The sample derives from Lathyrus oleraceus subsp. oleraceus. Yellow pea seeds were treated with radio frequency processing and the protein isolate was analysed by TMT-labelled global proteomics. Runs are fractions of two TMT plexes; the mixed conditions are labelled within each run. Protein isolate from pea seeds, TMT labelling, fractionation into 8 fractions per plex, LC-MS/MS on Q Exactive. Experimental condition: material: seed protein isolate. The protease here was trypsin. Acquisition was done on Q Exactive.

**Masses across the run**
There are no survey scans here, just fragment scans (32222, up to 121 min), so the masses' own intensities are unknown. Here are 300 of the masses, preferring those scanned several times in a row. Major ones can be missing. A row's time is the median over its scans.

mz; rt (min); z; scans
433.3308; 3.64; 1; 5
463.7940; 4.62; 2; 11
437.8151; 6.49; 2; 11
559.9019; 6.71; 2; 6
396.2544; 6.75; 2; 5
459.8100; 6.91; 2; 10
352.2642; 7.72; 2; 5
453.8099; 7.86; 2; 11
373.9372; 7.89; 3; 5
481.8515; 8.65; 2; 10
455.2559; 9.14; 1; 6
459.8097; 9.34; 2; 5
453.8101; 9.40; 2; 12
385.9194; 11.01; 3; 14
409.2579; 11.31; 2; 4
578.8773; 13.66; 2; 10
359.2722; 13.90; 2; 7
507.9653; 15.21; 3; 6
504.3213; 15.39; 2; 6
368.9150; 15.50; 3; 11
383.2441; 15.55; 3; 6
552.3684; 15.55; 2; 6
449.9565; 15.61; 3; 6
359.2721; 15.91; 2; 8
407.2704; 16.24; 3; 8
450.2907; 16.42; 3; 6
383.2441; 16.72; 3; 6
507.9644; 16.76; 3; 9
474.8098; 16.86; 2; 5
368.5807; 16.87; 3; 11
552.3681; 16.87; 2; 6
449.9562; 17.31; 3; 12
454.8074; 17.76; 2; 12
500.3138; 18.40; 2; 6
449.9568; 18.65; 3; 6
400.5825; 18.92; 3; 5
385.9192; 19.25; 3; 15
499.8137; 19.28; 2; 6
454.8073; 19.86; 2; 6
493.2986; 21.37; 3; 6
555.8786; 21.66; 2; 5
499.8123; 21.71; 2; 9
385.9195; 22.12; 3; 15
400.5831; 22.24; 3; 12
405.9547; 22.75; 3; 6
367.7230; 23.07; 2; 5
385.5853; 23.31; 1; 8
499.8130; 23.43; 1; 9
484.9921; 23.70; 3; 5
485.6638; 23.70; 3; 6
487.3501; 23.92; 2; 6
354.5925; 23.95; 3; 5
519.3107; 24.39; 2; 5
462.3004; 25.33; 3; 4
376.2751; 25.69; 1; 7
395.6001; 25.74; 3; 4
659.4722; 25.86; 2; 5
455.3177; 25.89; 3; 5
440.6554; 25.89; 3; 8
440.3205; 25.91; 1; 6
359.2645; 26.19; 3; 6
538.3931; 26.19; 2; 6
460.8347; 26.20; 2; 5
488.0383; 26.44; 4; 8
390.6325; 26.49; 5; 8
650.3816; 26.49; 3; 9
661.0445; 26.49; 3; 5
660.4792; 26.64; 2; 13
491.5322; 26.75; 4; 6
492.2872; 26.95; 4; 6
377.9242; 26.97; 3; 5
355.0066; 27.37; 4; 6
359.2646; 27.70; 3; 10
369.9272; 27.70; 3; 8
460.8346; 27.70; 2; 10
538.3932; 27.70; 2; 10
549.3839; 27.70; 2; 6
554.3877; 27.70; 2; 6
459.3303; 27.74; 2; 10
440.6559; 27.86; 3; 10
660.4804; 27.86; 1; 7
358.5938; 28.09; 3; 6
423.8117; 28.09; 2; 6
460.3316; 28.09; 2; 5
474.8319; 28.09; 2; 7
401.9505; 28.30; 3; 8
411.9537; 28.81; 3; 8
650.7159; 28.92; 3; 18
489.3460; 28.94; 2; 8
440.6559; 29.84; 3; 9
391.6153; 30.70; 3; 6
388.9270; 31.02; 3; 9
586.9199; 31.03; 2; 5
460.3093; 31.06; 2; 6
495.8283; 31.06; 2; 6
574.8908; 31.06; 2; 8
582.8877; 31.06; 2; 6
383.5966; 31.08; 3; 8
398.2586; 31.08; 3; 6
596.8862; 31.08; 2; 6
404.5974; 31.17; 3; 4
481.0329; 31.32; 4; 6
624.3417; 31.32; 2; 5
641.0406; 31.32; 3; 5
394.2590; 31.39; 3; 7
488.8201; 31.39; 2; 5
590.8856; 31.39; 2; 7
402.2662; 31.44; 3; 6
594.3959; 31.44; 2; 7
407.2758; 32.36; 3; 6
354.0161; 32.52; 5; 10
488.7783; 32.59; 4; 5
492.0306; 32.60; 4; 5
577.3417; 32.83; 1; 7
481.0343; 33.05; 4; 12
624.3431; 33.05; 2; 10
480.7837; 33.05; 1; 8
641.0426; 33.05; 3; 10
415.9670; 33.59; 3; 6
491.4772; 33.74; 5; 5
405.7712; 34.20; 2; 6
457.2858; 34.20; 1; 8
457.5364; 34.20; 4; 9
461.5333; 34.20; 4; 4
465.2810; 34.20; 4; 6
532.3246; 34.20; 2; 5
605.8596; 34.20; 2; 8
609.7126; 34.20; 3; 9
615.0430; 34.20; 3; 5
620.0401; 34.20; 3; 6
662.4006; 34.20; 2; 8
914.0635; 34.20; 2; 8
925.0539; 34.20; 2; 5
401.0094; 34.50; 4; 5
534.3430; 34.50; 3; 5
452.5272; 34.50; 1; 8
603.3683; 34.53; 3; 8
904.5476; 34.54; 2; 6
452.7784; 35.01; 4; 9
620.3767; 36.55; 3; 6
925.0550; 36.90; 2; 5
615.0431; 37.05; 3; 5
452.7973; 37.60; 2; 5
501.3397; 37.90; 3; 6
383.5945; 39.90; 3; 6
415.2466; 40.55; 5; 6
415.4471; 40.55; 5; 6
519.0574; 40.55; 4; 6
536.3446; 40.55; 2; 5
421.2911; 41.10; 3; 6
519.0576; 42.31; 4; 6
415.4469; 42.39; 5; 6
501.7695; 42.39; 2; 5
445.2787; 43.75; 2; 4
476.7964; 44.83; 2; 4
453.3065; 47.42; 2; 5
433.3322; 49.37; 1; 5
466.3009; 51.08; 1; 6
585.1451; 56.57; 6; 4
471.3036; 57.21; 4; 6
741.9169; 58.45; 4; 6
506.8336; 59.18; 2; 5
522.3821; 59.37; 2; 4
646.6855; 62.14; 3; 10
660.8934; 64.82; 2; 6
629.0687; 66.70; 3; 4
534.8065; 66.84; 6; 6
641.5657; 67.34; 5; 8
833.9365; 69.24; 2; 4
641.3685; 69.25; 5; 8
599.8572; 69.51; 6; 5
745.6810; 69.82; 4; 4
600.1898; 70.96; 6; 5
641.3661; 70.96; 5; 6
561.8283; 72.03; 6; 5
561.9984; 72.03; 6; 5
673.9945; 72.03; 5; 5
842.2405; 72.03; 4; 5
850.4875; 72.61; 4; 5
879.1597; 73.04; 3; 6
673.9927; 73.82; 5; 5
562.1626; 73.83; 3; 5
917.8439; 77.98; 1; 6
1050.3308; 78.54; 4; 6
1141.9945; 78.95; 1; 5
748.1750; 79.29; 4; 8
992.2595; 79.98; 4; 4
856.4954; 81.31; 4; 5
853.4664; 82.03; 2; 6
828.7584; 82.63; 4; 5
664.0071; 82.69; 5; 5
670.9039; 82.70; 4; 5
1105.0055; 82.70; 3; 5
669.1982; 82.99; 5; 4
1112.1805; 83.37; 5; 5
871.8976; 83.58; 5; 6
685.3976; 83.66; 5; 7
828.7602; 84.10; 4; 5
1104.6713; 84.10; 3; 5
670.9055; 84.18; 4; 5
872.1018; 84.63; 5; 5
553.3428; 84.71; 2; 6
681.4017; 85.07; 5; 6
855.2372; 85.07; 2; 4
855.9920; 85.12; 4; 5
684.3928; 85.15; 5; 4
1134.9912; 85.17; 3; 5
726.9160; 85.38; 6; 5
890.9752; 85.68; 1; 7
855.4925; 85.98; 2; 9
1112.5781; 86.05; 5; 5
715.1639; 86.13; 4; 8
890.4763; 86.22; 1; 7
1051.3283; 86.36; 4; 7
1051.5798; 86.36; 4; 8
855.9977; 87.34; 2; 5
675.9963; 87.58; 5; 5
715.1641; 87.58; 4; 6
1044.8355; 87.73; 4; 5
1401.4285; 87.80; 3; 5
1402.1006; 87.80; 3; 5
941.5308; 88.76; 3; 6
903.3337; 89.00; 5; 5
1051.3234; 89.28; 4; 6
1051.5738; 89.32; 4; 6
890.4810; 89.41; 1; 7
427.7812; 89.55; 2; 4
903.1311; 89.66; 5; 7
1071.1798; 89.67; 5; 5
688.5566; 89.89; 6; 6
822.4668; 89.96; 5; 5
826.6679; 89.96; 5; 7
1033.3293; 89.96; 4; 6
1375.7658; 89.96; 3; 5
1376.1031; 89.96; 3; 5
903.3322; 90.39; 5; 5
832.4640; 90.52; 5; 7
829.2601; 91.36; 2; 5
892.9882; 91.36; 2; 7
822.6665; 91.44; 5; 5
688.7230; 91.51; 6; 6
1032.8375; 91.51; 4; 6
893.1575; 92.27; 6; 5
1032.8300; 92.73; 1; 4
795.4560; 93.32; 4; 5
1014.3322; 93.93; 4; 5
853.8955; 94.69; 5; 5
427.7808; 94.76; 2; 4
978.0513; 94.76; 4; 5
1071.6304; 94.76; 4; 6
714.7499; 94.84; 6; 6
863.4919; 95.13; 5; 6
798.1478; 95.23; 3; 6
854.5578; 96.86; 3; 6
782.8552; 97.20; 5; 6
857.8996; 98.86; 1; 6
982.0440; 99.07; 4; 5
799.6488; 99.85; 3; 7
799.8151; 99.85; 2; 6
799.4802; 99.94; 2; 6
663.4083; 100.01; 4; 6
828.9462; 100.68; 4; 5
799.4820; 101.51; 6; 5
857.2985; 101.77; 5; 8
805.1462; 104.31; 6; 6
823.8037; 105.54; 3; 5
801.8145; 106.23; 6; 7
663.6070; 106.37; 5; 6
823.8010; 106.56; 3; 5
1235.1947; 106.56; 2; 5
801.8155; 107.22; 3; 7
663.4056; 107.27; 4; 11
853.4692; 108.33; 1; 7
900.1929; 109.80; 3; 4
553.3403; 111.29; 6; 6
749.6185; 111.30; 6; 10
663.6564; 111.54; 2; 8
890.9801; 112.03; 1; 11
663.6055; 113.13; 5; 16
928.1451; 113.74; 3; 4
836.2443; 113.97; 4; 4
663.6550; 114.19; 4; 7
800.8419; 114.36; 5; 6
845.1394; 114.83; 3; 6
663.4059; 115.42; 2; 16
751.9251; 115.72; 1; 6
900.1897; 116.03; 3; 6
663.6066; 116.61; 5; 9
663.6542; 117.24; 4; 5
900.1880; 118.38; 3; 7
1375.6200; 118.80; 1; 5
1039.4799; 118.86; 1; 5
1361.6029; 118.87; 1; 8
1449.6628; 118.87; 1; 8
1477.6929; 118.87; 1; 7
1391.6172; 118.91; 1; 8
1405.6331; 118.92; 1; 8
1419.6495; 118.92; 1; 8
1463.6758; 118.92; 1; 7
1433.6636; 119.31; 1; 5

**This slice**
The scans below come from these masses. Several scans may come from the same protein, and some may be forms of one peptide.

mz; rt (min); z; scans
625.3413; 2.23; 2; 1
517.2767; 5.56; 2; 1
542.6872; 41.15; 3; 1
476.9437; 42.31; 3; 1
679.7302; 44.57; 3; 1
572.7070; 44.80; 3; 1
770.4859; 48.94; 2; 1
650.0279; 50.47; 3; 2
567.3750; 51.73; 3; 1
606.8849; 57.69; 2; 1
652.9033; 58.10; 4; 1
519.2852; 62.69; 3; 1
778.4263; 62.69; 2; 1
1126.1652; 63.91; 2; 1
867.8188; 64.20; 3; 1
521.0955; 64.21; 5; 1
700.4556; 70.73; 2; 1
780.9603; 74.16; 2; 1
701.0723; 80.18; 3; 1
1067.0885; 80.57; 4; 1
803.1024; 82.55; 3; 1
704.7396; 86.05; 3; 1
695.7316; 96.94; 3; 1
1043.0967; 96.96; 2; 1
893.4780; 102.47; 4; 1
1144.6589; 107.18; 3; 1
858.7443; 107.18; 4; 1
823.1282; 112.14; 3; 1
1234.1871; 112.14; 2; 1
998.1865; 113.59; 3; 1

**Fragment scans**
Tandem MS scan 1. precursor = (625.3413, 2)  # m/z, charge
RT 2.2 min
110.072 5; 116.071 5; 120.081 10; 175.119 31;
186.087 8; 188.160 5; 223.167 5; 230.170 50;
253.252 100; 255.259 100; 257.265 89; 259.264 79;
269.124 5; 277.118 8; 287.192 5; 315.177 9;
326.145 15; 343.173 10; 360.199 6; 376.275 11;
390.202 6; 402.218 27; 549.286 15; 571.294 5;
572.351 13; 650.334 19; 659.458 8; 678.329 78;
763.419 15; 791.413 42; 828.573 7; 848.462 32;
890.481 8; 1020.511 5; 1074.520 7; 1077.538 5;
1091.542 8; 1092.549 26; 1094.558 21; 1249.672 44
Fragment matches: 175.119: y1 | 360.199: y3 | 572.351: y5 | 848.462: y7 | 287.192: b1 | 402.218: b2 | 549.286: b3 | 678.329: b4 | 791.413: b5 | 890.481: b6 | 343.173: y3-NH3 | 650.334: a4 | 763.419: a5 | 1249.672: p | 390.202: internal FEL | 120.081: imm(F) | 230.170: cleaved tag
Call: [TMT6plex]-GDFELVGQR, probability 99%
Source protein: Vicilin (P13918)

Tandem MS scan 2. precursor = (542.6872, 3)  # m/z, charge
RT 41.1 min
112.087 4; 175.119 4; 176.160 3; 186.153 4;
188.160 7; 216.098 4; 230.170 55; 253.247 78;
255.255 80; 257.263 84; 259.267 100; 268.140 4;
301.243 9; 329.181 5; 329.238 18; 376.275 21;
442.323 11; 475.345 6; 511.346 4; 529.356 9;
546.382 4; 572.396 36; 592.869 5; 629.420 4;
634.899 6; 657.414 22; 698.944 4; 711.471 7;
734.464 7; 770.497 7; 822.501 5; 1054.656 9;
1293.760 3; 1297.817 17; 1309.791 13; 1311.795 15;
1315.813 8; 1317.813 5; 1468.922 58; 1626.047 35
Fragment matches: 376.275: y1 | 475.345: y2 | 572.396: y3 | 592.869: y8^2+ | 1297.817: y9 | 329.238: b1 | 442.323: b2 | 529.356: b3 | 657.414: b4 | 770.497: b5 | 1054.656: b7 | 711.471: y4-NH3 | 511.346: b3-H2O | 301.243: a1 | 629.420: a4 | 1626.047: p | 329.181: internal ISQ | 112.087: imm(R-NH3) | 230.170: cleaved tag
Call: [TMT6plex]-VISQIQRPVK[TMT6plex], probability 99%
Source protein: Vicilin (P13918)

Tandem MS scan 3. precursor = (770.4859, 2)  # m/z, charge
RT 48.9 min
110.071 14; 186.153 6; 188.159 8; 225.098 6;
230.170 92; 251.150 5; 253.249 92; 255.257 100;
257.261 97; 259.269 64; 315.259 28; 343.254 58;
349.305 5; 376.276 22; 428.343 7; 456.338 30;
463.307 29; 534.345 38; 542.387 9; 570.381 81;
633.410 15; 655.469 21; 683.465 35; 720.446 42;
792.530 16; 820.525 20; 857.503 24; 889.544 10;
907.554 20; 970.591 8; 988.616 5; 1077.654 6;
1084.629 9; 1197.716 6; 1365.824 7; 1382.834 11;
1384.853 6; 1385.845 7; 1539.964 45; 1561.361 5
Fragment matches: 376.276: y1 | 463.307: y2 | 534.345: y3 | 633.410: y4 | 720.446: y5 | 857.503: y6 | 970.591: y7 | 1084.629: y8 | 1197.716: y9 | 343.254: b1 | 456.338: b2 | 570.381: b3 | 683.465: b4 | 820.525: b5 | 907.554: b6 | 1077.654: b8 | 889.544: b6-H2O | 988.616: b7-H2O | 315.259: a1 | 428.343: a2 | 542.387: a3 | 655.469: a4 | 792.530: a5 | 1539.964: p | 225.098: internal HS | 251.150: internal LH | 110.071: imm(H) | 230.170: cleaved tag
Call: [TMT6plex]-LLNLHSVASK[TMT6plex], probability 99%
Source protein: Ferritin (KIW84_021039, A0A9D4Y7B2)

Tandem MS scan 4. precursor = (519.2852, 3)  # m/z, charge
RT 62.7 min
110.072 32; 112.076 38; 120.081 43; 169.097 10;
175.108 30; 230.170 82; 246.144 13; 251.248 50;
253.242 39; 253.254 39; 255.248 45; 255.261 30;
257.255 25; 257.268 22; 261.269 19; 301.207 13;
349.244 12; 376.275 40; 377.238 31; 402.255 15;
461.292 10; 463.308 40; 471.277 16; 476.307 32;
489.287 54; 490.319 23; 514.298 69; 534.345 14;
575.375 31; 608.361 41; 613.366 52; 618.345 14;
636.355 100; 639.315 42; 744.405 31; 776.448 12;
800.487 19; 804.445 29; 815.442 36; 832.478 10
Fragment matches: 376.275: y1 | 490.319: y2 | 639.315: y3 | 301.207: b1 | 402.255: b2 | 489.287: b3 | 636.355: b4 | 804.445: b6 | 471.277: b3-H2O | 618.345: b4-H2O | 461.292: a3 | 608.361: a4 | 776.448: a6 | 120.081: imm(F) | 230.170: cleaved tag
Call: [+229.1629]-ATSFPALC[+45.9877]NK[+229.1629], probability 90%
Source protein: Protein DJ-1 B (KIW84_056706, A0A9D4X3Y5)

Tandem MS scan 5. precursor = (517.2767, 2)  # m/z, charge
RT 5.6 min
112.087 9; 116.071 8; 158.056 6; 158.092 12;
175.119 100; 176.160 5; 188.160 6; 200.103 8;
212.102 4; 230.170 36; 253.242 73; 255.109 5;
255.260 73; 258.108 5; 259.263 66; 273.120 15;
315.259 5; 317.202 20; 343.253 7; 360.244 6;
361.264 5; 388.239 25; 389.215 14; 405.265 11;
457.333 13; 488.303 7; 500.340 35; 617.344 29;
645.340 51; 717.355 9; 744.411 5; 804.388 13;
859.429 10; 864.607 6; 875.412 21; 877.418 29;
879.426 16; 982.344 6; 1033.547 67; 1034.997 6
Fragment matches: 175.119: y1 | 389.215: y3 | 717.355: y6 | 317.202: b1 | 388.239: b2 | 645.340: b4 | 744.411: b5 | 859.429: b6 | 158.092: y1-NH3 | 273.120: y2-NH3 | 360.244: a2 | 488.303: a3 | 617.344: a4 | 1033.547: p | 112.087: imm(R-NH3) | 230.170: cleaved tag
Call: [TMT6plex]-SAQEVDR, probability 95%
Source protein: Vicilin (P13918)

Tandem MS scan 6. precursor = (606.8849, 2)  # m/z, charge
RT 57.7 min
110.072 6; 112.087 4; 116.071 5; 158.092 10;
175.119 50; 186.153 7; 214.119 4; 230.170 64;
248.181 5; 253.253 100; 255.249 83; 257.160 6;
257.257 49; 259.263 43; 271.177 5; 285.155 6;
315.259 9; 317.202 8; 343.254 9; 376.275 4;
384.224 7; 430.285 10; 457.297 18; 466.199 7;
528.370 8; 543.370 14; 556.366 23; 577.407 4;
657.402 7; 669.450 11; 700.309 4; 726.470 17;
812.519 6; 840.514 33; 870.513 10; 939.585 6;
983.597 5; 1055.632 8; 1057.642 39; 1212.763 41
Fragment matches: 175.119: y1 | 657.402: y6 | 870.513: y8 | 343.254: b1 | 457.297: b2 | 556.366: b3 | 669.450: b4 | 726.470: b5 | 840.514: b6 | 939.585: b7 | 158.092: y1-NH3 | 257.160: y2-NH3 | 315.259: a1 | 528.370: a3 | 812.519: a6 | 1212.763: p | 285.155: internal LGN | 384.224: internal NVLG | 112.087: imm(R-NH3) | 230.170: cleaved tag
Call: [TMT6plex]-LNVLGNVVR, probability 99%
Source protein: 2-oxoglutarate dehydrogenase, mitochondrial (KIW84_035600, A0A9D4Y1Z3)

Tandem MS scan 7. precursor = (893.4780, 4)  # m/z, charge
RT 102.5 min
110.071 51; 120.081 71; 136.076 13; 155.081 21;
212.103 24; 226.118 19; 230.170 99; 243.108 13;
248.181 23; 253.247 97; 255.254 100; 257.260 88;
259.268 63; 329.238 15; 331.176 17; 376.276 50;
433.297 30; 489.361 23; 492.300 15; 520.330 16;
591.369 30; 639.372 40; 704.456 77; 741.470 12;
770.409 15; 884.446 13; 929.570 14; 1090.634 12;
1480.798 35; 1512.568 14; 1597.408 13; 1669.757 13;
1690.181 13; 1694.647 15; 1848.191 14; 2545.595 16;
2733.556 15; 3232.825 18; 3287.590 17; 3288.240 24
Fragment matches: 376.276: y1 | 489.361: y2 | 1090.634: y8 | 329.238: b1 | 492.300: b2 | 639.372: b3 | 770.409: b4 | 884.446: b5 | 243.108: internal GNA | 110.071: imm(H) | 120.081: imm(F) | 136.076: imm(Y) | 230.170: cleaved tag
Call: [+229.1629]-VYFMNQTVGNAC[+45.9877]GTIGLLHALGNITSEIK[+229.1629] picked at isotope +2, probability 85%; alternatively something unlisted, probability 15%
Source protein: Ubiquitin carboxyl-terminal hydrolase (KIW84_042275, A0A9D4XC05)

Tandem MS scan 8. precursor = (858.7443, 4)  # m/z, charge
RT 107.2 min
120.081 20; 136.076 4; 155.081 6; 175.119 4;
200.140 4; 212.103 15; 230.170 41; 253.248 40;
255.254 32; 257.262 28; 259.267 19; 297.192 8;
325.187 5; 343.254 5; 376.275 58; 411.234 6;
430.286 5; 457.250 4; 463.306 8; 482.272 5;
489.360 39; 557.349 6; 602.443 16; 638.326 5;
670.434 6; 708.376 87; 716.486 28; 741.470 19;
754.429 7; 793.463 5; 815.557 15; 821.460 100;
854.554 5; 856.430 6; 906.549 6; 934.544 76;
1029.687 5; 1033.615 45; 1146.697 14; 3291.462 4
Fragment matches: 376.275: y1 | 489.360: y2 | 602.443: y3 | 716.486: y4 | 815.557: y5 | 1029.687: y7 | 343.254: b1 | 430.286: b2 | 708.376: b4 | 821.460: b5 | 934.544: b6 | 1033.615: b7 | 1146.697: b8 | 793.463: a5 | 906.549: a6 | 155.081: internal PG | 212.103: internal PGG | 325.187: internal LPGG | 120.081: imm(F) | 136.076: imm(Y) | 230.170: cleaved tag
Call: [TMT6plex]-LSYDLIVLPGGLGGAQAFANSETLVNLLK[TMT6plex], probability 90%
Source protein: Protein DJ-1 B (KIW84_056706, A0A9D4X3Y5)
Apparently also in the isolation window: [TMT6plex]-VLDLAIPVNK[TMT6plex]PGQLQSFLLSGTQNQPSLLSGFSK[TMT6plex], charge 5, m/z 857.70; its peaks: 463.306: y2 | 557.349: b3 | 670.434: b4 | 741.470: b5 | 754.429: y5 | 854.554: b6

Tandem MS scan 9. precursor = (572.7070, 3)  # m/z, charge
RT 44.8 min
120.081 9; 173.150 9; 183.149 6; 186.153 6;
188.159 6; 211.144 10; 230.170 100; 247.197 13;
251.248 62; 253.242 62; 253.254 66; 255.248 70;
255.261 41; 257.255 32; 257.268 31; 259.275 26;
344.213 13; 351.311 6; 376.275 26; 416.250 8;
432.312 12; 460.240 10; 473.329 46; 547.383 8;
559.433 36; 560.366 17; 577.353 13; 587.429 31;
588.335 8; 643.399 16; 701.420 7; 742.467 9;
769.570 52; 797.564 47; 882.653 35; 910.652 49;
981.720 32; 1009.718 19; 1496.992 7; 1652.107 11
Fragment matches: 376.275: y1 | 473.329: y2 | 560.366: y3 | 587.429: b1 | 797.564: b3 | 910.652: b4 | 1009.718: b5 | 643.399: y4-CH4SO | 742.467: y5-CH4SO | 559.433: a1 | 769.570: a3 | 882.653: a4 | 981.720: a5 | 230.170: cleaved tag
Call: [TMT6plex]-K[TMT6plex]PLIVM[Oxidation]SPK[TMT6plex], probability 99%
Source protein: 2-oxoglutarate dehydrogenase, mitochondrial (KIW84_035600, A0A9D4Y1Z3)

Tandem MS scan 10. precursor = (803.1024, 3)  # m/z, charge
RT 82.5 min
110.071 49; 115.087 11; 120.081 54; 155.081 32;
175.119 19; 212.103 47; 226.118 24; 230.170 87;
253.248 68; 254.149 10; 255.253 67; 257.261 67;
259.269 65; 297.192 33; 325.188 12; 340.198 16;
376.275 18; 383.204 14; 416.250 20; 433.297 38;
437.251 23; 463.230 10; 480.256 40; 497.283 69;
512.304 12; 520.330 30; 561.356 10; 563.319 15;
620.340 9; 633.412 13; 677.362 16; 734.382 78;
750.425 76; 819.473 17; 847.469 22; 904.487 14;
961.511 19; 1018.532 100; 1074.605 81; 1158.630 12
Fragment matches: 175.119: y1 | 497.283: y5 | 750.425: y8 | 1074.605: y12 | 416.250: b1 | 563.319: b2 | 620.340: b3 | 677.362: b4 | 734.382: b5 | 847.469: b6 | 904.487: b7 | 961.511: b8 | 1018.532: b9 | 383.204: y4-NH3 | 480.256: y5-NH3 | 819.473: a6 | 155.081: internal GP | 212.103: internal GGP | 226.118: internal GPA | 254.149: internal PGV | 325.188: internal PGGL | 120.081: imm(F) | 230.170: cleaved tag
Call: [TMT6plex]-WFGGGIGGGPAFPGGLPGVPPGAR, probability 99%
Source protein: PI31 proteasome regulator N-terminal domain-containing protein (KIW84_034312, A0A9D4XY92)

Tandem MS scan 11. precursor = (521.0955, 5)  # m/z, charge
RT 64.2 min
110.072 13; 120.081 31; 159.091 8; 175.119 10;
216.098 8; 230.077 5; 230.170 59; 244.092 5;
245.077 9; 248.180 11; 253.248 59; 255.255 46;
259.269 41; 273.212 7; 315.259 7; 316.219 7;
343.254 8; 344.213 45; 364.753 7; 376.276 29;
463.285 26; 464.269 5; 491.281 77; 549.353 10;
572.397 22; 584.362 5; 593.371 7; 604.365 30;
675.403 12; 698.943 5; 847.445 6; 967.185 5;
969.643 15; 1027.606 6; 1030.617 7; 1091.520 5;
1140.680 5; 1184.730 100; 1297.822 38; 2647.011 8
Compared with scan 2, the neutral mass is about 975.40 Da heavier. The peaks in common include that scan's y1, y3 and y9.
Fragment matches: 376.276: y1 | 572.397: y3 | 364.753: y4^2+ | 969.643: y6 | 549.353: y7^2+ | 1184.730: y8 | 1297.822: y9 | 698.943: y10^2+ | 344.213: b1 | 491.281: b2 | 604.365: b3 | 675.403: b4 | 847.445: b6 | 1091.520: b8 | 584.362: y8-NH3^2+ | 316.219: a1 | 463.285: a2 | 216.098: internal SQ | 230.077: internal DN | 244.092: internal AGD | 245.077: internal DE | 120.081: imm(F) | 230.170: cleaved tag
Call: [TMT6plex]-NFLAGDEDNVISQIQRPVK[TMT6plex], probability 99%
Source protein: Vicilin (P13918)

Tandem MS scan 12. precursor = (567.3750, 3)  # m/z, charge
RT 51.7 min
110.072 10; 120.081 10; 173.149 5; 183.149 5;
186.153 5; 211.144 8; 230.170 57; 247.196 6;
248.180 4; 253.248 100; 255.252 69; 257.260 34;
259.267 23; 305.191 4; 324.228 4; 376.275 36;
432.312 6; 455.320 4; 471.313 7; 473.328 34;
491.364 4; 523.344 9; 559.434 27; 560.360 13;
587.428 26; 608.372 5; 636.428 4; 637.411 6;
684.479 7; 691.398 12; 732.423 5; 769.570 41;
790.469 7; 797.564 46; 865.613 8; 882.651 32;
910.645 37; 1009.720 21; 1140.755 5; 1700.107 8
Compared with scan 9, the neutral mass is about 16.00 Da lighter. Shared peaks include that scan's b1, b3, b4, b5, y1, y2 and y3.
Fragment matches: 376.275: y1 | 473.328: y2 | 560.360: y3 | 691.398: y4 | 790.469: y5 | 587.428: b1 | 684.479: b2 | 797.564: b3 | 910.645: b4 | 1009.720: b5 | 1140.755: b6 | 455.320: y2-H2O | 559.434: a1 | 769.570: a3 | 882.651: a4 | 1700.107: p | 183.149: internal PL-CO | 211.144: internal PL | 324.228: internal PLI | 230.170: cleaved tag
Call: [TMT6plex]-K[TMT6plex]PLIVMSPK[TMT6plex], probability 99%
Source protein: 2-oxoglutarate dehydrogenase, mitochondrial (KIW84_035600, A0A9D4Y1Z3)

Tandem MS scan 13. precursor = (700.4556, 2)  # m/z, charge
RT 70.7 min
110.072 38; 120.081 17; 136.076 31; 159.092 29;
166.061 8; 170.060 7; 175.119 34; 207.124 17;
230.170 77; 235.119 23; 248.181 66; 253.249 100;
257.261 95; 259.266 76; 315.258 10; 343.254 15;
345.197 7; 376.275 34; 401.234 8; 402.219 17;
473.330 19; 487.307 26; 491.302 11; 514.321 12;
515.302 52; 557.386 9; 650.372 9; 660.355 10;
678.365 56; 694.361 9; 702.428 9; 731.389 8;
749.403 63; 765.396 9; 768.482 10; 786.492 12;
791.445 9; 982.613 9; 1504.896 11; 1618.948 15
Fragment matches: none made
Call: none found

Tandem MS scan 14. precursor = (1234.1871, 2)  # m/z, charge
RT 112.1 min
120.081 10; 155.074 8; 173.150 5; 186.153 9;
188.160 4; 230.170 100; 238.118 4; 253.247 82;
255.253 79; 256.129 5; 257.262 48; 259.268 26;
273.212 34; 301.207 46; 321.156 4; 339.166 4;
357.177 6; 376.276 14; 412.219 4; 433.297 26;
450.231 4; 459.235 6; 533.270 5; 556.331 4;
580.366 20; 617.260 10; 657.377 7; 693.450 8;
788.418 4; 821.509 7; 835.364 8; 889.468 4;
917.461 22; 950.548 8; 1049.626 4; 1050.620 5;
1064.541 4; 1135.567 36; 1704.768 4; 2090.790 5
Fragment matches: 376.276: y1 | 433.297: y2 | 580.366: y3 | 693.450: y4 | 821.509: y5 | 950.548: y6 | 1049.626: y7 | 301.207: b1 | 556.331: b4 | 657.377: b5 | 788.418: b6 | 917.461: b7 | 1135.567: b9 | 273.212: a1 | 889.468: a7 | 238.118: internal PGT-H2O | 256.129: internal PGT | 339.166: internal VEQ-H2O | 357.177: internal VEQ | 617.260: internal PGTTME | 120.081: imm(F) | 230.170: cleaved tag
Call: [TMT6plex]-APGTTMEFAVAIVEQLFGK[TMT6plex], probability 99%
Source protein: Protein DJ-1 B (KIW84_056706, A0A9D4X3Y5)

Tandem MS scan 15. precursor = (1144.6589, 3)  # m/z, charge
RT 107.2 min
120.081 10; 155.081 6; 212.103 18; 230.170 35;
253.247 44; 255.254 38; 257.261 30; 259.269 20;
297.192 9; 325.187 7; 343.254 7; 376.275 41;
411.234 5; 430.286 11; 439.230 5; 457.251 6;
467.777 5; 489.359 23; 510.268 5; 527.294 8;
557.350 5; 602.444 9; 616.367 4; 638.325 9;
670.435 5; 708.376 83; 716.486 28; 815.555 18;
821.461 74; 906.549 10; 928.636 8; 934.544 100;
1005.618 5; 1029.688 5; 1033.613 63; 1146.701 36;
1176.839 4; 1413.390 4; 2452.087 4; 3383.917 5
Same neutral mass as scan 8, in a different charge state and at about the same time. The peaks in common include that scan's b7, b8, y1, y2, y3, y4, y5 and y7.
Fragment matches: 376.275: y1 | 489.359: y2 | 602.444: y3 | 716.486: y4 | 815.555: y5 | 928.636: y6 | 1029.688: y7 | 343.254: b1 | 430.286: b2 | 708.376: b4 | 821.461: b5 | 934.544: b6 | 1033.613: b7 | 1146.701: b8 | 906.549: a6 | 1005.618: a7 | 155.081: internal PG | 212.103: internal PGG | 325.187: internal LPGG | 439.230: internal PGGLGG | 120.081: imm(F) | 230.170: cleaved tag
Call: [TMT6plex]-LSYDLIVLPGGLGGAQAFANSETLVNLLK[TMT6plex], probability 99%
Source protein: Protein DJ-1 B (KIW84_056706, A0A9D4X3Y5)

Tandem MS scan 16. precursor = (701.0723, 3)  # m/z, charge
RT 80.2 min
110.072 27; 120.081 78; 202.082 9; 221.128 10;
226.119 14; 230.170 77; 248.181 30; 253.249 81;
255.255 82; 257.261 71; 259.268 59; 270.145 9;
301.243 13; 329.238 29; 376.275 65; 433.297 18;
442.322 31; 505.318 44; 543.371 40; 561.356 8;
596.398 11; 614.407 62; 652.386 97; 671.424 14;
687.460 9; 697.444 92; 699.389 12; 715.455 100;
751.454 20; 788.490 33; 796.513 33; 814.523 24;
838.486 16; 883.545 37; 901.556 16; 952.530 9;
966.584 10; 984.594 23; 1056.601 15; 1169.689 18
Fragment matches: 376.275: y1 | 505.318: y2 | 652.386: y3 | 751.454: y4 | 838.486: y5 | 952.530: y6 | 329.238: b1 | 442.322: b2 | 543.371: b3 | 614.407: b4 | 715.455: b5 | 814.523: b6 | 901.556: b7 | 596.398: b4-H2O | 697.444: b5-H2O | 796.513: b6-H2O | 883.545: b7-H2O | 984.594: b8-H2O | 301.243: a1 | 687.460: a5 | 202.082: internal NS | 120.081: imm(F) | 230.170: cleaved tag
Call: [TMT6plex]-VLTATVSTFNSVFEK[TMT6plex], probability 99%
Source protein: Thioredoxin-like protein Clot (KIW84_055715, A0A9D4WYL1)

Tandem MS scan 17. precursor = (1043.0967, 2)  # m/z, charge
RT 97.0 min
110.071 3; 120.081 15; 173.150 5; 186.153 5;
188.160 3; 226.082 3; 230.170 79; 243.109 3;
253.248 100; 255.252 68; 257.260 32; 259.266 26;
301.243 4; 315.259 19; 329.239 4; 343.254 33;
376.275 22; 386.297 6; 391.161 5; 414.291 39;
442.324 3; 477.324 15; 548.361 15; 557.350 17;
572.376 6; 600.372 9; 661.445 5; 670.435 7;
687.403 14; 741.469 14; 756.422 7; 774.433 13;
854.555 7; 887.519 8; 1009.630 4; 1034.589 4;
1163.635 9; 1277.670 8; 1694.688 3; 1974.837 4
Fragment matches: 376.275: y1 | 477.324: y2 | 548.361: y3 | 661.445: y4 | 343.254: b1 | 414.291: b2 | 600.372: b3 | 687.403: b4 | 774.433: b5 | 887.519: b6 | 1034.589: b7 | 1163.635: b8 | 1277.670: b9 | 756.422: b5-H2O | 315.259: a1 | 386.297: a2 | 572.376: a3 | 391.161: internal FEN | 120.081: imm(F) | 230.170: cleaved tag
Call: [TMT6plex]-LAWSSLFENFLATK[TMT6plex], probability 99%
Source protein: 2-oxoglutarate dehydrogenase, mitochondrial (KIW84_035600, A0A9D4Y1Z3)

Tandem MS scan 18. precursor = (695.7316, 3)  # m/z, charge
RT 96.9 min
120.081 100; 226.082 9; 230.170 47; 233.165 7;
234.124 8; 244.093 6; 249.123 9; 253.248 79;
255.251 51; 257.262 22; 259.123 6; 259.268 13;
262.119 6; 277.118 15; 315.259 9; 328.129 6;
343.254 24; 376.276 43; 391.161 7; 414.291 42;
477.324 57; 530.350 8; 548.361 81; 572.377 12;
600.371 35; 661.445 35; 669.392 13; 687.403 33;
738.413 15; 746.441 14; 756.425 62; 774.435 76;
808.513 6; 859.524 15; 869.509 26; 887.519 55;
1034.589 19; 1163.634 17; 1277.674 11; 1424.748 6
Same neutral mass as scan 17, in a different charge state and at about the same time. Recurring here: scan 17's b6, b7, b8, b9, y1, y2, y3 and y4.
Fragment matches: 376.276: y1 | 477.324: y2 | 548.361: y3 | 661.445: y4 | 808.513: y5 | 343.254: b1 | 414.291: b2 | 600.371: b3 | 687.403: b4 | 774.435: b5 | 887.519: b6 | 1034.589: b7 | 1163.634: b8 | 1277.674: b9 | 1424.748: b10 | 530.350: y3-H2O | 669.392: b4-H2O | 756.425: b5-H2O | 869.509: b6-H2O | 315.259: a1 | 572.377: a3 | 746.441: a5 | 859.524: a6 | 226.082: internal EN-H2O | 234.124: internal NF-CO | 244.093: internal EN | 249.123: internal FE-CO | 262.119: internal NF | 277.118: internal FE | 391.161: internal FEN | 120.081: imm(F) | 230.170: cleaved tag
Call: [TMT6plex]-LAWSSLFENFLATK[TMT6plex], probability 99%
Source protein: 2-oxoglutarate dehydrogenase, mitochondrial (KIW84_035600, A0A9D4Y1Z3)

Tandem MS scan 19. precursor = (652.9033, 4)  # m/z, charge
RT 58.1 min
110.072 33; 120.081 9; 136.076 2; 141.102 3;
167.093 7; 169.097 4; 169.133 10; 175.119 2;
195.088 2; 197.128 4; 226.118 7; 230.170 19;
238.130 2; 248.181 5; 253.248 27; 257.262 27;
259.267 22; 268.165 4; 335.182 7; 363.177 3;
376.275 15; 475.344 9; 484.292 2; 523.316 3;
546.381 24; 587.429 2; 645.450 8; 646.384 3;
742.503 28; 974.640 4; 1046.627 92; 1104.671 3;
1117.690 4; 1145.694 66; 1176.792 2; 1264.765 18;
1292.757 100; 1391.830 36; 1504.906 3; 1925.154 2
Fragment matches: 376.275: y1 | 475.344: y2 | 546.381: y3 | 645.450: y4 | 742.503: y5 | 1104.671: y9 | 587.429: b1 | 1046.627: b6 | 1145.694: b7 | 1292.757: b8 | 1391.830: b9 | 1504.906: b10 | 1264.765: a8 | 141.102: internal PA-CO | 167.093: internal GH-CO | 169.097: internal PA | 169.133: internal PV-CO | 195.088: internal GH | 197.128: internal PV | 226.118: internal PAG | 268.165: internal PVA | 363.177: internal PAGH | 110.072: imm(H) | 120.081: imm(F) | 230.170: cleaved tag
Call: [TMT6plex]-K[TMT6plex]LSSGDVFVIPAGHPVAVK[TMT6plex], probability 99%
Source protein: Vicilin (P13918)

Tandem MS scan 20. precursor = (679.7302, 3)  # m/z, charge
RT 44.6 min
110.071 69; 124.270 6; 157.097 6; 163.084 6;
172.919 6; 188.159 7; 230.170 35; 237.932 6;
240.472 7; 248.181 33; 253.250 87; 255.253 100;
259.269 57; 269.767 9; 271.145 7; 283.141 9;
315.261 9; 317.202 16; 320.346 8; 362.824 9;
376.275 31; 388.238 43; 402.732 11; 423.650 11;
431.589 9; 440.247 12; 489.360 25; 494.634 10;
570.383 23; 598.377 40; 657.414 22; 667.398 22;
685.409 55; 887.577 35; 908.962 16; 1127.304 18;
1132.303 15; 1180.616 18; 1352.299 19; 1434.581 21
Fragment matches: 376.275: y1 | 489.360: y2 | 887.577: y6 | 317.202: b1 | 388.238: b2 | 598.377: b4 | 685.409: b5 | 440.247: b7^2+ | 667.398: b5-H2O | 402.732: b6-H2O^2+ | 570.383: a4 | 657.414: a5 | 110.071: imm(H) | 230.170: cleaved tag
Call: [TMT6plex]-SAPISHGPSSPSTLLK[TMT6plex], probability 99%
Source protein: Ubiquitin carboxyl-terminal hydrolase (KIW84_042275, A0A9D4XC05)

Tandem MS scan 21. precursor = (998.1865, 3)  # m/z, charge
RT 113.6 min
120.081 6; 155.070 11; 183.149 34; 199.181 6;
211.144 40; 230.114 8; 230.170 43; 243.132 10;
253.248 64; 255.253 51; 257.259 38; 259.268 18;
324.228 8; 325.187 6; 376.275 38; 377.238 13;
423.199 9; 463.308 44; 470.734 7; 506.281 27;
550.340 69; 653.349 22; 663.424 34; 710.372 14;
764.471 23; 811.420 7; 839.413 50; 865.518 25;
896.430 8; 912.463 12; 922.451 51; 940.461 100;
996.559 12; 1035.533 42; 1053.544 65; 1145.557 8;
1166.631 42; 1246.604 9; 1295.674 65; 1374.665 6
Fragment matches: 376.275: y1 | 463.308: y2 | 550.340: y3 | 663.424: y4 | 764.471: y5 | 865.518: y6 | 996.559: y7 | 1145.557: y8 | 1246.604: y9 | 1374.665: y10 | 377.238: b1 | 506.281: b2 | 653.349: b3 | 710.372: b4 | 839.413: b5 | 940.461: b6 | 1053.544: b7 | 1166.631: b8 | 1295.674: b9 | 922.451: b6-H2O | 1035.533: b7-H2O | 811.420: a5 | 912.463: a6 | 183.149: internal PL-CO | 211.144: internal PL | 230.114: internal QT | 243.132: internal LE | 324.228: internal PLI | 120.081: imm(F) | 230.170: cleaved tag
Call: [+229.1629]-FEFGETILEPLIQTC[+45.9877]MTTLSSK[+229.1629], probability 90%
Source protein: T-complex protein 1 subunit epsilon (KIW84_052782, A0A9D4WQZ2)

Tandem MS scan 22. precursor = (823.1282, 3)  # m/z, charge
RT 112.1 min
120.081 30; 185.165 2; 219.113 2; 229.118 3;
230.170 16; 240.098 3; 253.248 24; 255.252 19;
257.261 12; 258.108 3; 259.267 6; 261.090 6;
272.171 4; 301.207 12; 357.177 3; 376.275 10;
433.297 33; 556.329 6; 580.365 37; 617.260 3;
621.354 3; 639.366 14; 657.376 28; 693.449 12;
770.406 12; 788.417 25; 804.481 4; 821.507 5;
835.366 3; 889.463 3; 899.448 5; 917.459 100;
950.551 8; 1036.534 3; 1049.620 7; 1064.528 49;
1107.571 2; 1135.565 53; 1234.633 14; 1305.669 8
Same neutral mass as scan 14, at another charge and at about the same time. Shared peaks include scan 14's b9, y1, y2, y3, y4, y5, y6 and y7.
Fragment matches: 376.275: y1 | 433.297: y2 | 580.365: y3 | 693.449: y4 | 821.507: y5 | 950.551: y6 | 1049.620: y7 | 301.207: b1 | 556.329: b4 | 657.376: b5 | 788.417: b6 | 917.459: b7 | 1064.528: b8 | 1135.565: b9 | 1234.633: b10 | 1305.669: b11 | 804.481: y5-NH3 | 639.366: b5-H2O | 770.406: b6-H2O | 899.448: b7-H2O | 889.463: a7 | 1036.534: a8 | 1107.571: a9 | 219.113: internal FA | 229.118: internal VE | 240.098: internal EQ-H2O | 258.108: internal EQ | 261.090: internal ME | 357.177: internal VEQ | 617.260: internal PGTTME | 120.081: imm(F) | 230.170: cleaved tag
Call: [TMT6plex]-APGTTMEFAVAIVEQLFGK[TMT6plex], probability 99%
Source protein: Protein DJ-1 B (KIW84_056706, A0A9D4X3Y5)

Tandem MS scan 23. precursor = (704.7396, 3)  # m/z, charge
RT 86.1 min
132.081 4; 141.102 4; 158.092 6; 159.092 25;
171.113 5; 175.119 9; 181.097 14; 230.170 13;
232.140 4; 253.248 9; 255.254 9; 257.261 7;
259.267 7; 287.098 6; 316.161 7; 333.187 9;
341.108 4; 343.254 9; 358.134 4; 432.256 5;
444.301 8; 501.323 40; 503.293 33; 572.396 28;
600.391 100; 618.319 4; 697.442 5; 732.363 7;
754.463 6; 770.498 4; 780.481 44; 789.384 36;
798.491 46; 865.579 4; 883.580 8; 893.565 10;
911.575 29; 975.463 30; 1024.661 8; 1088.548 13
Fragment matches: 175.119: y1 | 232.140: y2 | 333.187: y3 | 432.256: y4 | 503.293: y5 | 618.319: y6 | 732.363: y7 | 789.384: y8 | 975.463: y9 | 1088.548: y10 | 343.254: b1 | 444.301: b2 | 501.323: b3 | 600.391: b4 | 697.442: b5 | 798.491: b6 | 911.575: b7 | 1024.661: b8 | 158.092: y1-NH3 | 316.161: y3-NH3 | 780.481: b6-H2O | 893.565: b7-H2O | 572.396: a4 | 770.498: a6 | 883.580: a7 | 171.113: internal AV | 287.098: internal GND | 358.134: internal GNDA | 159.092: imm(W) | 230.170: cleaved tag
Call: [TMT6plex]-LTGVPTLILWGNDAVTGR, probability 99%
Source protein: Thioredoxin-like protein Clot (KIW84_055715, A0A9D4WYL1)

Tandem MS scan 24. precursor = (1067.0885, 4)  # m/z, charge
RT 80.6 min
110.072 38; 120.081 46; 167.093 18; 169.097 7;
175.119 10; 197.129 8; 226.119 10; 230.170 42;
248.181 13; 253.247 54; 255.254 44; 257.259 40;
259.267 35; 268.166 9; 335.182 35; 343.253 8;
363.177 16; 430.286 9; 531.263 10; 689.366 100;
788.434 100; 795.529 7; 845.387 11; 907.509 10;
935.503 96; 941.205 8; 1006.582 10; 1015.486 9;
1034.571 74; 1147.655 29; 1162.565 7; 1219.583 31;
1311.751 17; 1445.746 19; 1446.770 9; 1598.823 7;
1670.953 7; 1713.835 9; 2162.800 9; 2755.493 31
Fragment matches: 175.119: y1 | 531.263: y4 | 845.387: y7 | 1015.486: y9 | 1162.565: y10 | 1219.583: y11 | 1445.746: y13 | 343.253: b1 | 430.286: b2 | 689.366: b5 | 788.434: b6 | 935.503: b7 | 1034.571: b8 | 1147.655: b9 | 907.509: a7 | 1006.582: a8 | 169.097: internal PA | 197.129: internal PV | 226.119: internal PAG | 268.166: internal PVA | 363.177: internal PAGH | 795.529: internal PVAVK[TMT6plex]A | 110.072: imm(H) | 120.081: imm(F) | 230.170: cleaved tag
Call: [TMT6plex]-LSSGDVFVIPAGHPVAVK[TMT6plex]ASSNLDLLGFGINAENNQR, probability 90%
Source protein: Vicilin (P13918)

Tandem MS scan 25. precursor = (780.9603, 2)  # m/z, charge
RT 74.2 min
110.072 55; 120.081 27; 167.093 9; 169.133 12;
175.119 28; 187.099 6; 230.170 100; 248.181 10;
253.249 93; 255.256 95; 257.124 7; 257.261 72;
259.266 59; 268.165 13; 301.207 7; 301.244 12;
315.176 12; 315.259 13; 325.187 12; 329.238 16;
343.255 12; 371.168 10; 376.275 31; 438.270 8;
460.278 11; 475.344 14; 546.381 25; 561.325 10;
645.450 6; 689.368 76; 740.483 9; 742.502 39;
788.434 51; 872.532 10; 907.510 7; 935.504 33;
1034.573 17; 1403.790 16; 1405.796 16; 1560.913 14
Fragment matches: 175.119: y1 | 872.532: y7 | 329.238: b1 | 460.278: b2 | 561.325: b3 | 301.244: a1 | 1560.913: p | 120.081: imm(F) | 230.170: cleaved tag
Call: [TMT6plex]-VMTQPINLIFR, probability 90%
Source protein: Probable small nuclear ribonucleoprotein E (KIW84_060363, A0A9D4VZZ0)

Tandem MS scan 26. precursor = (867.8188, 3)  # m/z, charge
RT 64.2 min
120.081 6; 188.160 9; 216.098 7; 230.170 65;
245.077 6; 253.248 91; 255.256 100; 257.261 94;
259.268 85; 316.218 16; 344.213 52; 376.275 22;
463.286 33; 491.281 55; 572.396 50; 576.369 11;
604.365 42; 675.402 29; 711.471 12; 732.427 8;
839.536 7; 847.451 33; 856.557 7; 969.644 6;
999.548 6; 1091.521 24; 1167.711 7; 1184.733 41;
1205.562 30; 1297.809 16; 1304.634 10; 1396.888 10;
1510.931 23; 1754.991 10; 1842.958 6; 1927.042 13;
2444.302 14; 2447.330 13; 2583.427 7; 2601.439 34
Same neutral mass as scan 11, at another charge and at about the same time. The peaks in common include scan 11's b4, b6, b8, y1, y3, y6, y8 and y9.
Fragment matches: 376.275: y1 | 572.396: y3 | 856.557: y5 | 969.644: y6 | 1184.733: y8 | 1297.809: y9 | 1396.888: y10 | 1510.931: y11 | 1754.991: y13 | 1927.042: y15 | 999.548: y16^2+ | 344.213: b1 | 491.281: b2 | 604.365: b3 | 675.402: b4 | 732.427: b5 | 847.451: b6 | 1091.521: b8 | 1205.562: b9 | 1304.634: b10 | 711.471: y4-NH3 | 839.536: y5-NH3 | 1167.711: y8-NH3 | 316.218: a1 | 463.286: a2 | 576.369: a3 | 2601.439: p | 216.098: internal SQ | 245.077: internal DE | 120.081: imm(F) | 230.170: cleaved tag
Call: [TMT6plex]-NFLAGDEDNVISQIQRPVK[TMT6plex], probability 99%
Source protein: Vicilin (P13918)

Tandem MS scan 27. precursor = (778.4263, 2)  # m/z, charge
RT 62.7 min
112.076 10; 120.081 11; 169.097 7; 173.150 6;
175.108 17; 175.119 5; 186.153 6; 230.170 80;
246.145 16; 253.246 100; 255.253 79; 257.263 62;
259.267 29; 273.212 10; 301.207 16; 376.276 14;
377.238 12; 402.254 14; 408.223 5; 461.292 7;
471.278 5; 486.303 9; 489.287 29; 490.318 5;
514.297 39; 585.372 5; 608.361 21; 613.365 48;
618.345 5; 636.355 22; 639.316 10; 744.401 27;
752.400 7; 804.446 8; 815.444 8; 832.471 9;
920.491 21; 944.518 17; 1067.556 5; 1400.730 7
Same neutral mass as scan 4, at another charge and at about the same time. The peaks in common include scan 4's b1, b2, b3, b4, b6, y1, y2 and y3.
Fragment matches: 376.276: y1 | 490.318: y2 | 639.316: y3 | 752.400: y4 | 920.491: y6 | 1067.556: y7 | 301.207: b1 | 402.254: b2 | 489.287: b3 | 636.355: b4 | 804.446: b6 | 471.278: b3-H2O | 618.345: b4-H2O | 273.212: a1 | 461.292: a3 | 608.361: a4 | 120.081: imm(F) | 230.170: cleaved tag
Call: [+229.1629]-ATSFPALC[+45.9877]NK[+229.1629], probability 90%
Source protein: Protein DJ-1 B (KIW84_056706, A0A9D4X3Y5)

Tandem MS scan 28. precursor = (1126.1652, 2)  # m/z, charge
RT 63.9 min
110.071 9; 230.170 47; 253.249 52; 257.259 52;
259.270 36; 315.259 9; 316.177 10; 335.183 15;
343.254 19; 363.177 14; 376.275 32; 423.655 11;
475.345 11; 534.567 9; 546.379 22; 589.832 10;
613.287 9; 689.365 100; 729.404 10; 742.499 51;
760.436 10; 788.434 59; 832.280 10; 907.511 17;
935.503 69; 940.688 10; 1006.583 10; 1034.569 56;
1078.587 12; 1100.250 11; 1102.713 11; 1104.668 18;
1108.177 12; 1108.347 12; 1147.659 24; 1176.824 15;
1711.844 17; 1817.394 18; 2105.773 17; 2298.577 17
Compared with scan 19, this peptide measures about 357.27 Da lighter. The peaks in common include scan 19's y1, y2, y3, y5 and y9. Moved by the same mass: scan 19's b6 to 689.365 (b5 here), b7 to 788.434 (b6 here), b8 to 935.503 (b7 here), b9 to 1034.569 (b8 here), b10 to 1147.659 (b9 here).
Fragment matches: 376.275: y1 | 475.345: y2 | 546.379: y3 | 742.499: y5 | 1104.668: y9 | 343.254: b1 | 689.365: b5 | 788.434: b6 | 935.503: b7 | 1034.569: b8 | 1147.659: b9 | 315.259: a1 | 760.436: a6 | 907.511: a7 | 363.177: internal PAGH | 110.071: imm(H) | 230.170: cleaved tag
Call: [TMT6plex]-LSSGDVFVIPAGHPVAVK[TMT6plex], probability 99%
Source protein: Vicilin (P13918)

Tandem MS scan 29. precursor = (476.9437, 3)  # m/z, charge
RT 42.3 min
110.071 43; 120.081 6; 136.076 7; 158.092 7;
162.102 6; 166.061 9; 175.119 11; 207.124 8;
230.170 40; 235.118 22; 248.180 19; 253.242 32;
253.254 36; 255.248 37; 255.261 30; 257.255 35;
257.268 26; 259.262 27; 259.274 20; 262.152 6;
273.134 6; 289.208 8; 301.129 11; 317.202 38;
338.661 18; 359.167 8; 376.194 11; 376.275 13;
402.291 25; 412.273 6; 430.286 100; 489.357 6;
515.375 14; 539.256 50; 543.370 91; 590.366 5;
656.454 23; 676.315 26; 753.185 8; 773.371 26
Fragment matches: 175.119: y1 | 262.152: y2 | 376.194: y3 | 539.256: y4 | 676.315: y5 | 338.661: y5^2+ | 773.371: y6 | 317.202: b1 | 430.286: b2 | 543.370: b3 | 656.454: b4 | 158.092: y1-NH3 | 359.167: y3-NH3 | 412.273: b2-H2O | 289.208: a1 | 402.291: a2 | 515.375: a3 | 207.124: internal PH-CO | 235.118: internal PH | 273.134: internal HY-CO | 301.129: internal HY | 110.071: imm(H) | 136.076: imm(Y) | 230.170: cleaved tag
Call: [TMT6plex]-SLLLPHYNSR, probability 50%; alternatively [TMT6plex]-SILLPHYNSR, probability 50%
These differ only by I and L, which have the same mass.
Source protein: Vicilin (P13918)

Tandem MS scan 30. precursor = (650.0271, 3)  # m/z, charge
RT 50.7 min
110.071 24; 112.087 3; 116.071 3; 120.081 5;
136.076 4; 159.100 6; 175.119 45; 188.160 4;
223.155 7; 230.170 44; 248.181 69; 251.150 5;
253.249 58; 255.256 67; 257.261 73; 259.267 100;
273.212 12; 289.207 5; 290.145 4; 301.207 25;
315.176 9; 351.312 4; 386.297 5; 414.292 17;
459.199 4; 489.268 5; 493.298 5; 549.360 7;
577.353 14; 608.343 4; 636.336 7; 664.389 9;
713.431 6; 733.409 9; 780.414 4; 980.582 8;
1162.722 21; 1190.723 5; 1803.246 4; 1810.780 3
Fragment matches: 175.119: y1 | 713.431: y6 | 489.268: b3 | 636.336: b4 | 780.414: b12^2+ | 608.343: a4 | 112.087: imm(R-NH3) | 120.081: imm(F) | 230.170: cleaved tag
Call: [TMT6plex]-MAGFLSENRPVQTLR, probability 90%
Source protein: 2-oxoglutarate dehydrogenase, mitochondrial (KIW84_035600, A0A9D4Y1Z3)

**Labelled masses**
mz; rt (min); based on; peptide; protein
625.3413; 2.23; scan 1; [TMT6plex]-GDFELVGQR; Vicilin (P13918)
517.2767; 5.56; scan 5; [TMT6plex]-SAQEVDR; Vicilin (P13918)
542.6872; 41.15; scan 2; [TMT6plex]-VISQIQRPVK[TMT6plex]; Vicilin (P13918)
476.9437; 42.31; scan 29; [TMT6plex]-SLLLPHYNSR (I or L uncertain); Vicilin (P13918)
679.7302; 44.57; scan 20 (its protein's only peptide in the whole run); [TMT6plex]-SAPISHGPSSPSTLLK[TMT6plex]; Ubiquitin carboxyl-terminal hydrolase (A0A9D4XC05) (rests on one peptide)
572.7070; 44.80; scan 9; [TMT6plex]-K[TMT6plex]PLIVM[Oxidation]SPK[TMT6plex]; 2-oxoglutarate dehydrogenase, mitochondrial (A0A9D4Y1Z3)
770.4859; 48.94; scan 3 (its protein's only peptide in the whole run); [TMT6plex]-LLNLHSVASK[TMT6plex]; Ferritin (A0A9D4Y7B2) (rests on one peptide)
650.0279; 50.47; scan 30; [TMT6plex]-MAGFLSENRPVQTLR; 2-oxoglutarate dehydrogenase, mitochondrial (A0A9D4Y1Z3)
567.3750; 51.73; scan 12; [TMT6plex]-K[TMT6plex]PLIVMSPK[TMT6plex]; 2-oxoglutarate dehydrogenase, mitochondrial (A0A9D4Y1Z3)
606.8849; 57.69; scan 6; [TMT6plex]-LNVLGNVVR; 2-oxoglutarate dehydrogenase, mitochondrial (A0A9D4Y1Z3)
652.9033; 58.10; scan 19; [TMT6plex]-K[TMT6plex]LSSGDVFVIPAGHPVAVK[TMT6plex]; Vicilin (P13918)
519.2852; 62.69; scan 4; [+229.1629]-ATSFPALC[+45.9877]NK[+229.1629]; Protein DJ-1 B (A0A9D4X3Y5)
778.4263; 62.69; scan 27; [+229.1629]-ATSFPALC[+45.9877]NK[+229.1629]; Protein DJ-1 B (A0A9D4X3Y5)
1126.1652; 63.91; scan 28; [TMT6plex]-LSSGDVFVIPAGHPVAVK[TMT6plex]; Vicilin (P13918)
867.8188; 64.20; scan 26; [TMT6plex]-NFLAGDEDNVISQIQRPVK[TMT6plex]; Vicilin (P13918)
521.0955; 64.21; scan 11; [TMT6plex]-NFLAGDEDNVISQIQRPVK[TMT6plex]; Vicilin (P13918)
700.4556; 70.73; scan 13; no label; -
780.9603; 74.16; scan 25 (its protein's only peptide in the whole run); [TMT6plex]-VMTQPINLIFR; Probable small nuclear ribonucleoprotein E (A0A9D4VZZ0) (rests on one peptide)
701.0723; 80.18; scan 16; [TMT6plex]-VLTATVSTFNSVFEK[TMT6plex]; Thioredoxin-like protein Clot (A0A9D4WYL1)
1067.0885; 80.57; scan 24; [TMT6plex]-LSSGDVFVIPAGHPVAVK[TMT6plex]ASSNLDLLGFGINAENNQR; Vicilin (P13918)
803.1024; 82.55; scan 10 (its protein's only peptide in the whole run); [TMT6plex]-WFGGGIGGGPAFPGGLPGVPPGAR; PI31 proteasome regulator N-terminal domain-containing protein (A0A9D4XY92) (rests on one peptide)
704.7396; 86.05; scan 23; [TMT6plex]-LTGVPTLILWGNDAVTGR; Thioredoxin-like protein Clot (A0A9D4WYL1)
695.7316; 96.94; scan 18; [TMT6plex]-LAWSSLFENFLATK[TMT6plex]; 2-oxoglutarate dehydrogenase, mitochondrial (A0A9D4Y1Z3)
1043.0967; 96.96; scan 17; [TMT6plex]-LAWSSLFENFLATK[TMT6plex]; 2-oxoglutarate dehydrogenase, mitochondrial (A0A9D4Y1Z3)
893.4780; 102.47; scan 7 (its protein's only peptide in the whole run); [+229.1629]-VYFMNQTVGNAC[+45.9877]GTIGLLHALGNITSEIK[+229.1629] picked at isotope +2; Ubiquitin carboxyl-terminal hydrolase (A0A9D4XC05) (rests on one peptide)
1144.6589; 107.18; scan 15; [TMT6plex]-LSYDLIVLPGGLGGAQAFANSETLVNLLK[TMT6plex]; Protein DJ-1 B (A0A9D4X3Y5)
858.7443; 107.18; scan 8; [TMT6plex]-LSYDLIVLPGGLGGAQAFANSETLVNLLK[TMT6plex]; Protein DJ-1 B (A0A9D4X3Y5)
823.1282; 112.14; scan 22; [TMT6plex]-APGTTMEFAVAIVEQLFGK[TMT6plex]; Protein DJ-1 B (A0A9D4X3Y5)
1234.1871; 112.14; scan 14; [TMT6plex]-APGTTMEFAVAIVEQLFGK[TMT6plex]; Protein DJ-1 B (A0A9D4X3Y5)
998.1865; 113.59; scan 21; [+229.1629]-FEFGETILEPLIQTC[+45.9877]MTTLSSK[+229.1629]; T-complex protein 1 subunit epsilon (A0A9D4WQZ2)

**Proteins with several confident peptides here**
- Scans 1, 2, 5, 11, 19, 24, 26, 28 and 29: 8 peptides of Vicilin (P13918). These scans cover residues 297-306, 318-326, 358-414 and 421-427 of its 459 residues.
- Scans 4, 8, 14, 15, 22 and 27: 3 peptides of Protein DJ-1 B (KIW84_056706, A0A9D4X3Y5). These scans cover residues 200-218, 314-342 and 373-382 of its 437 residues.
- Scans 6, 9, 12, 17, 18 and 30: 4 peptides of 2-oxoglutarate dehydrogenase, mitochondrial (KIW84_035600, A0A9D4Y1Z3). These scans cover residues 177-191, 245-258, 302-310 and 838-846 of its 1023 residues.
- Scans 7 and 20: 2 peptides of Ubiquitin carboxyl-terminal hydrolase (KIW84_042275, A0A9D4XC05). These scans cover residues 83-111 and 184-199 of its 227 residues.
- Scans 16 and 23: 2 peptides of Thioredoxin-like protein Clot (KIW84_055715, A0A9D4WYL1). These scans cover residues 5-19 and 96-113 of its 132 residues.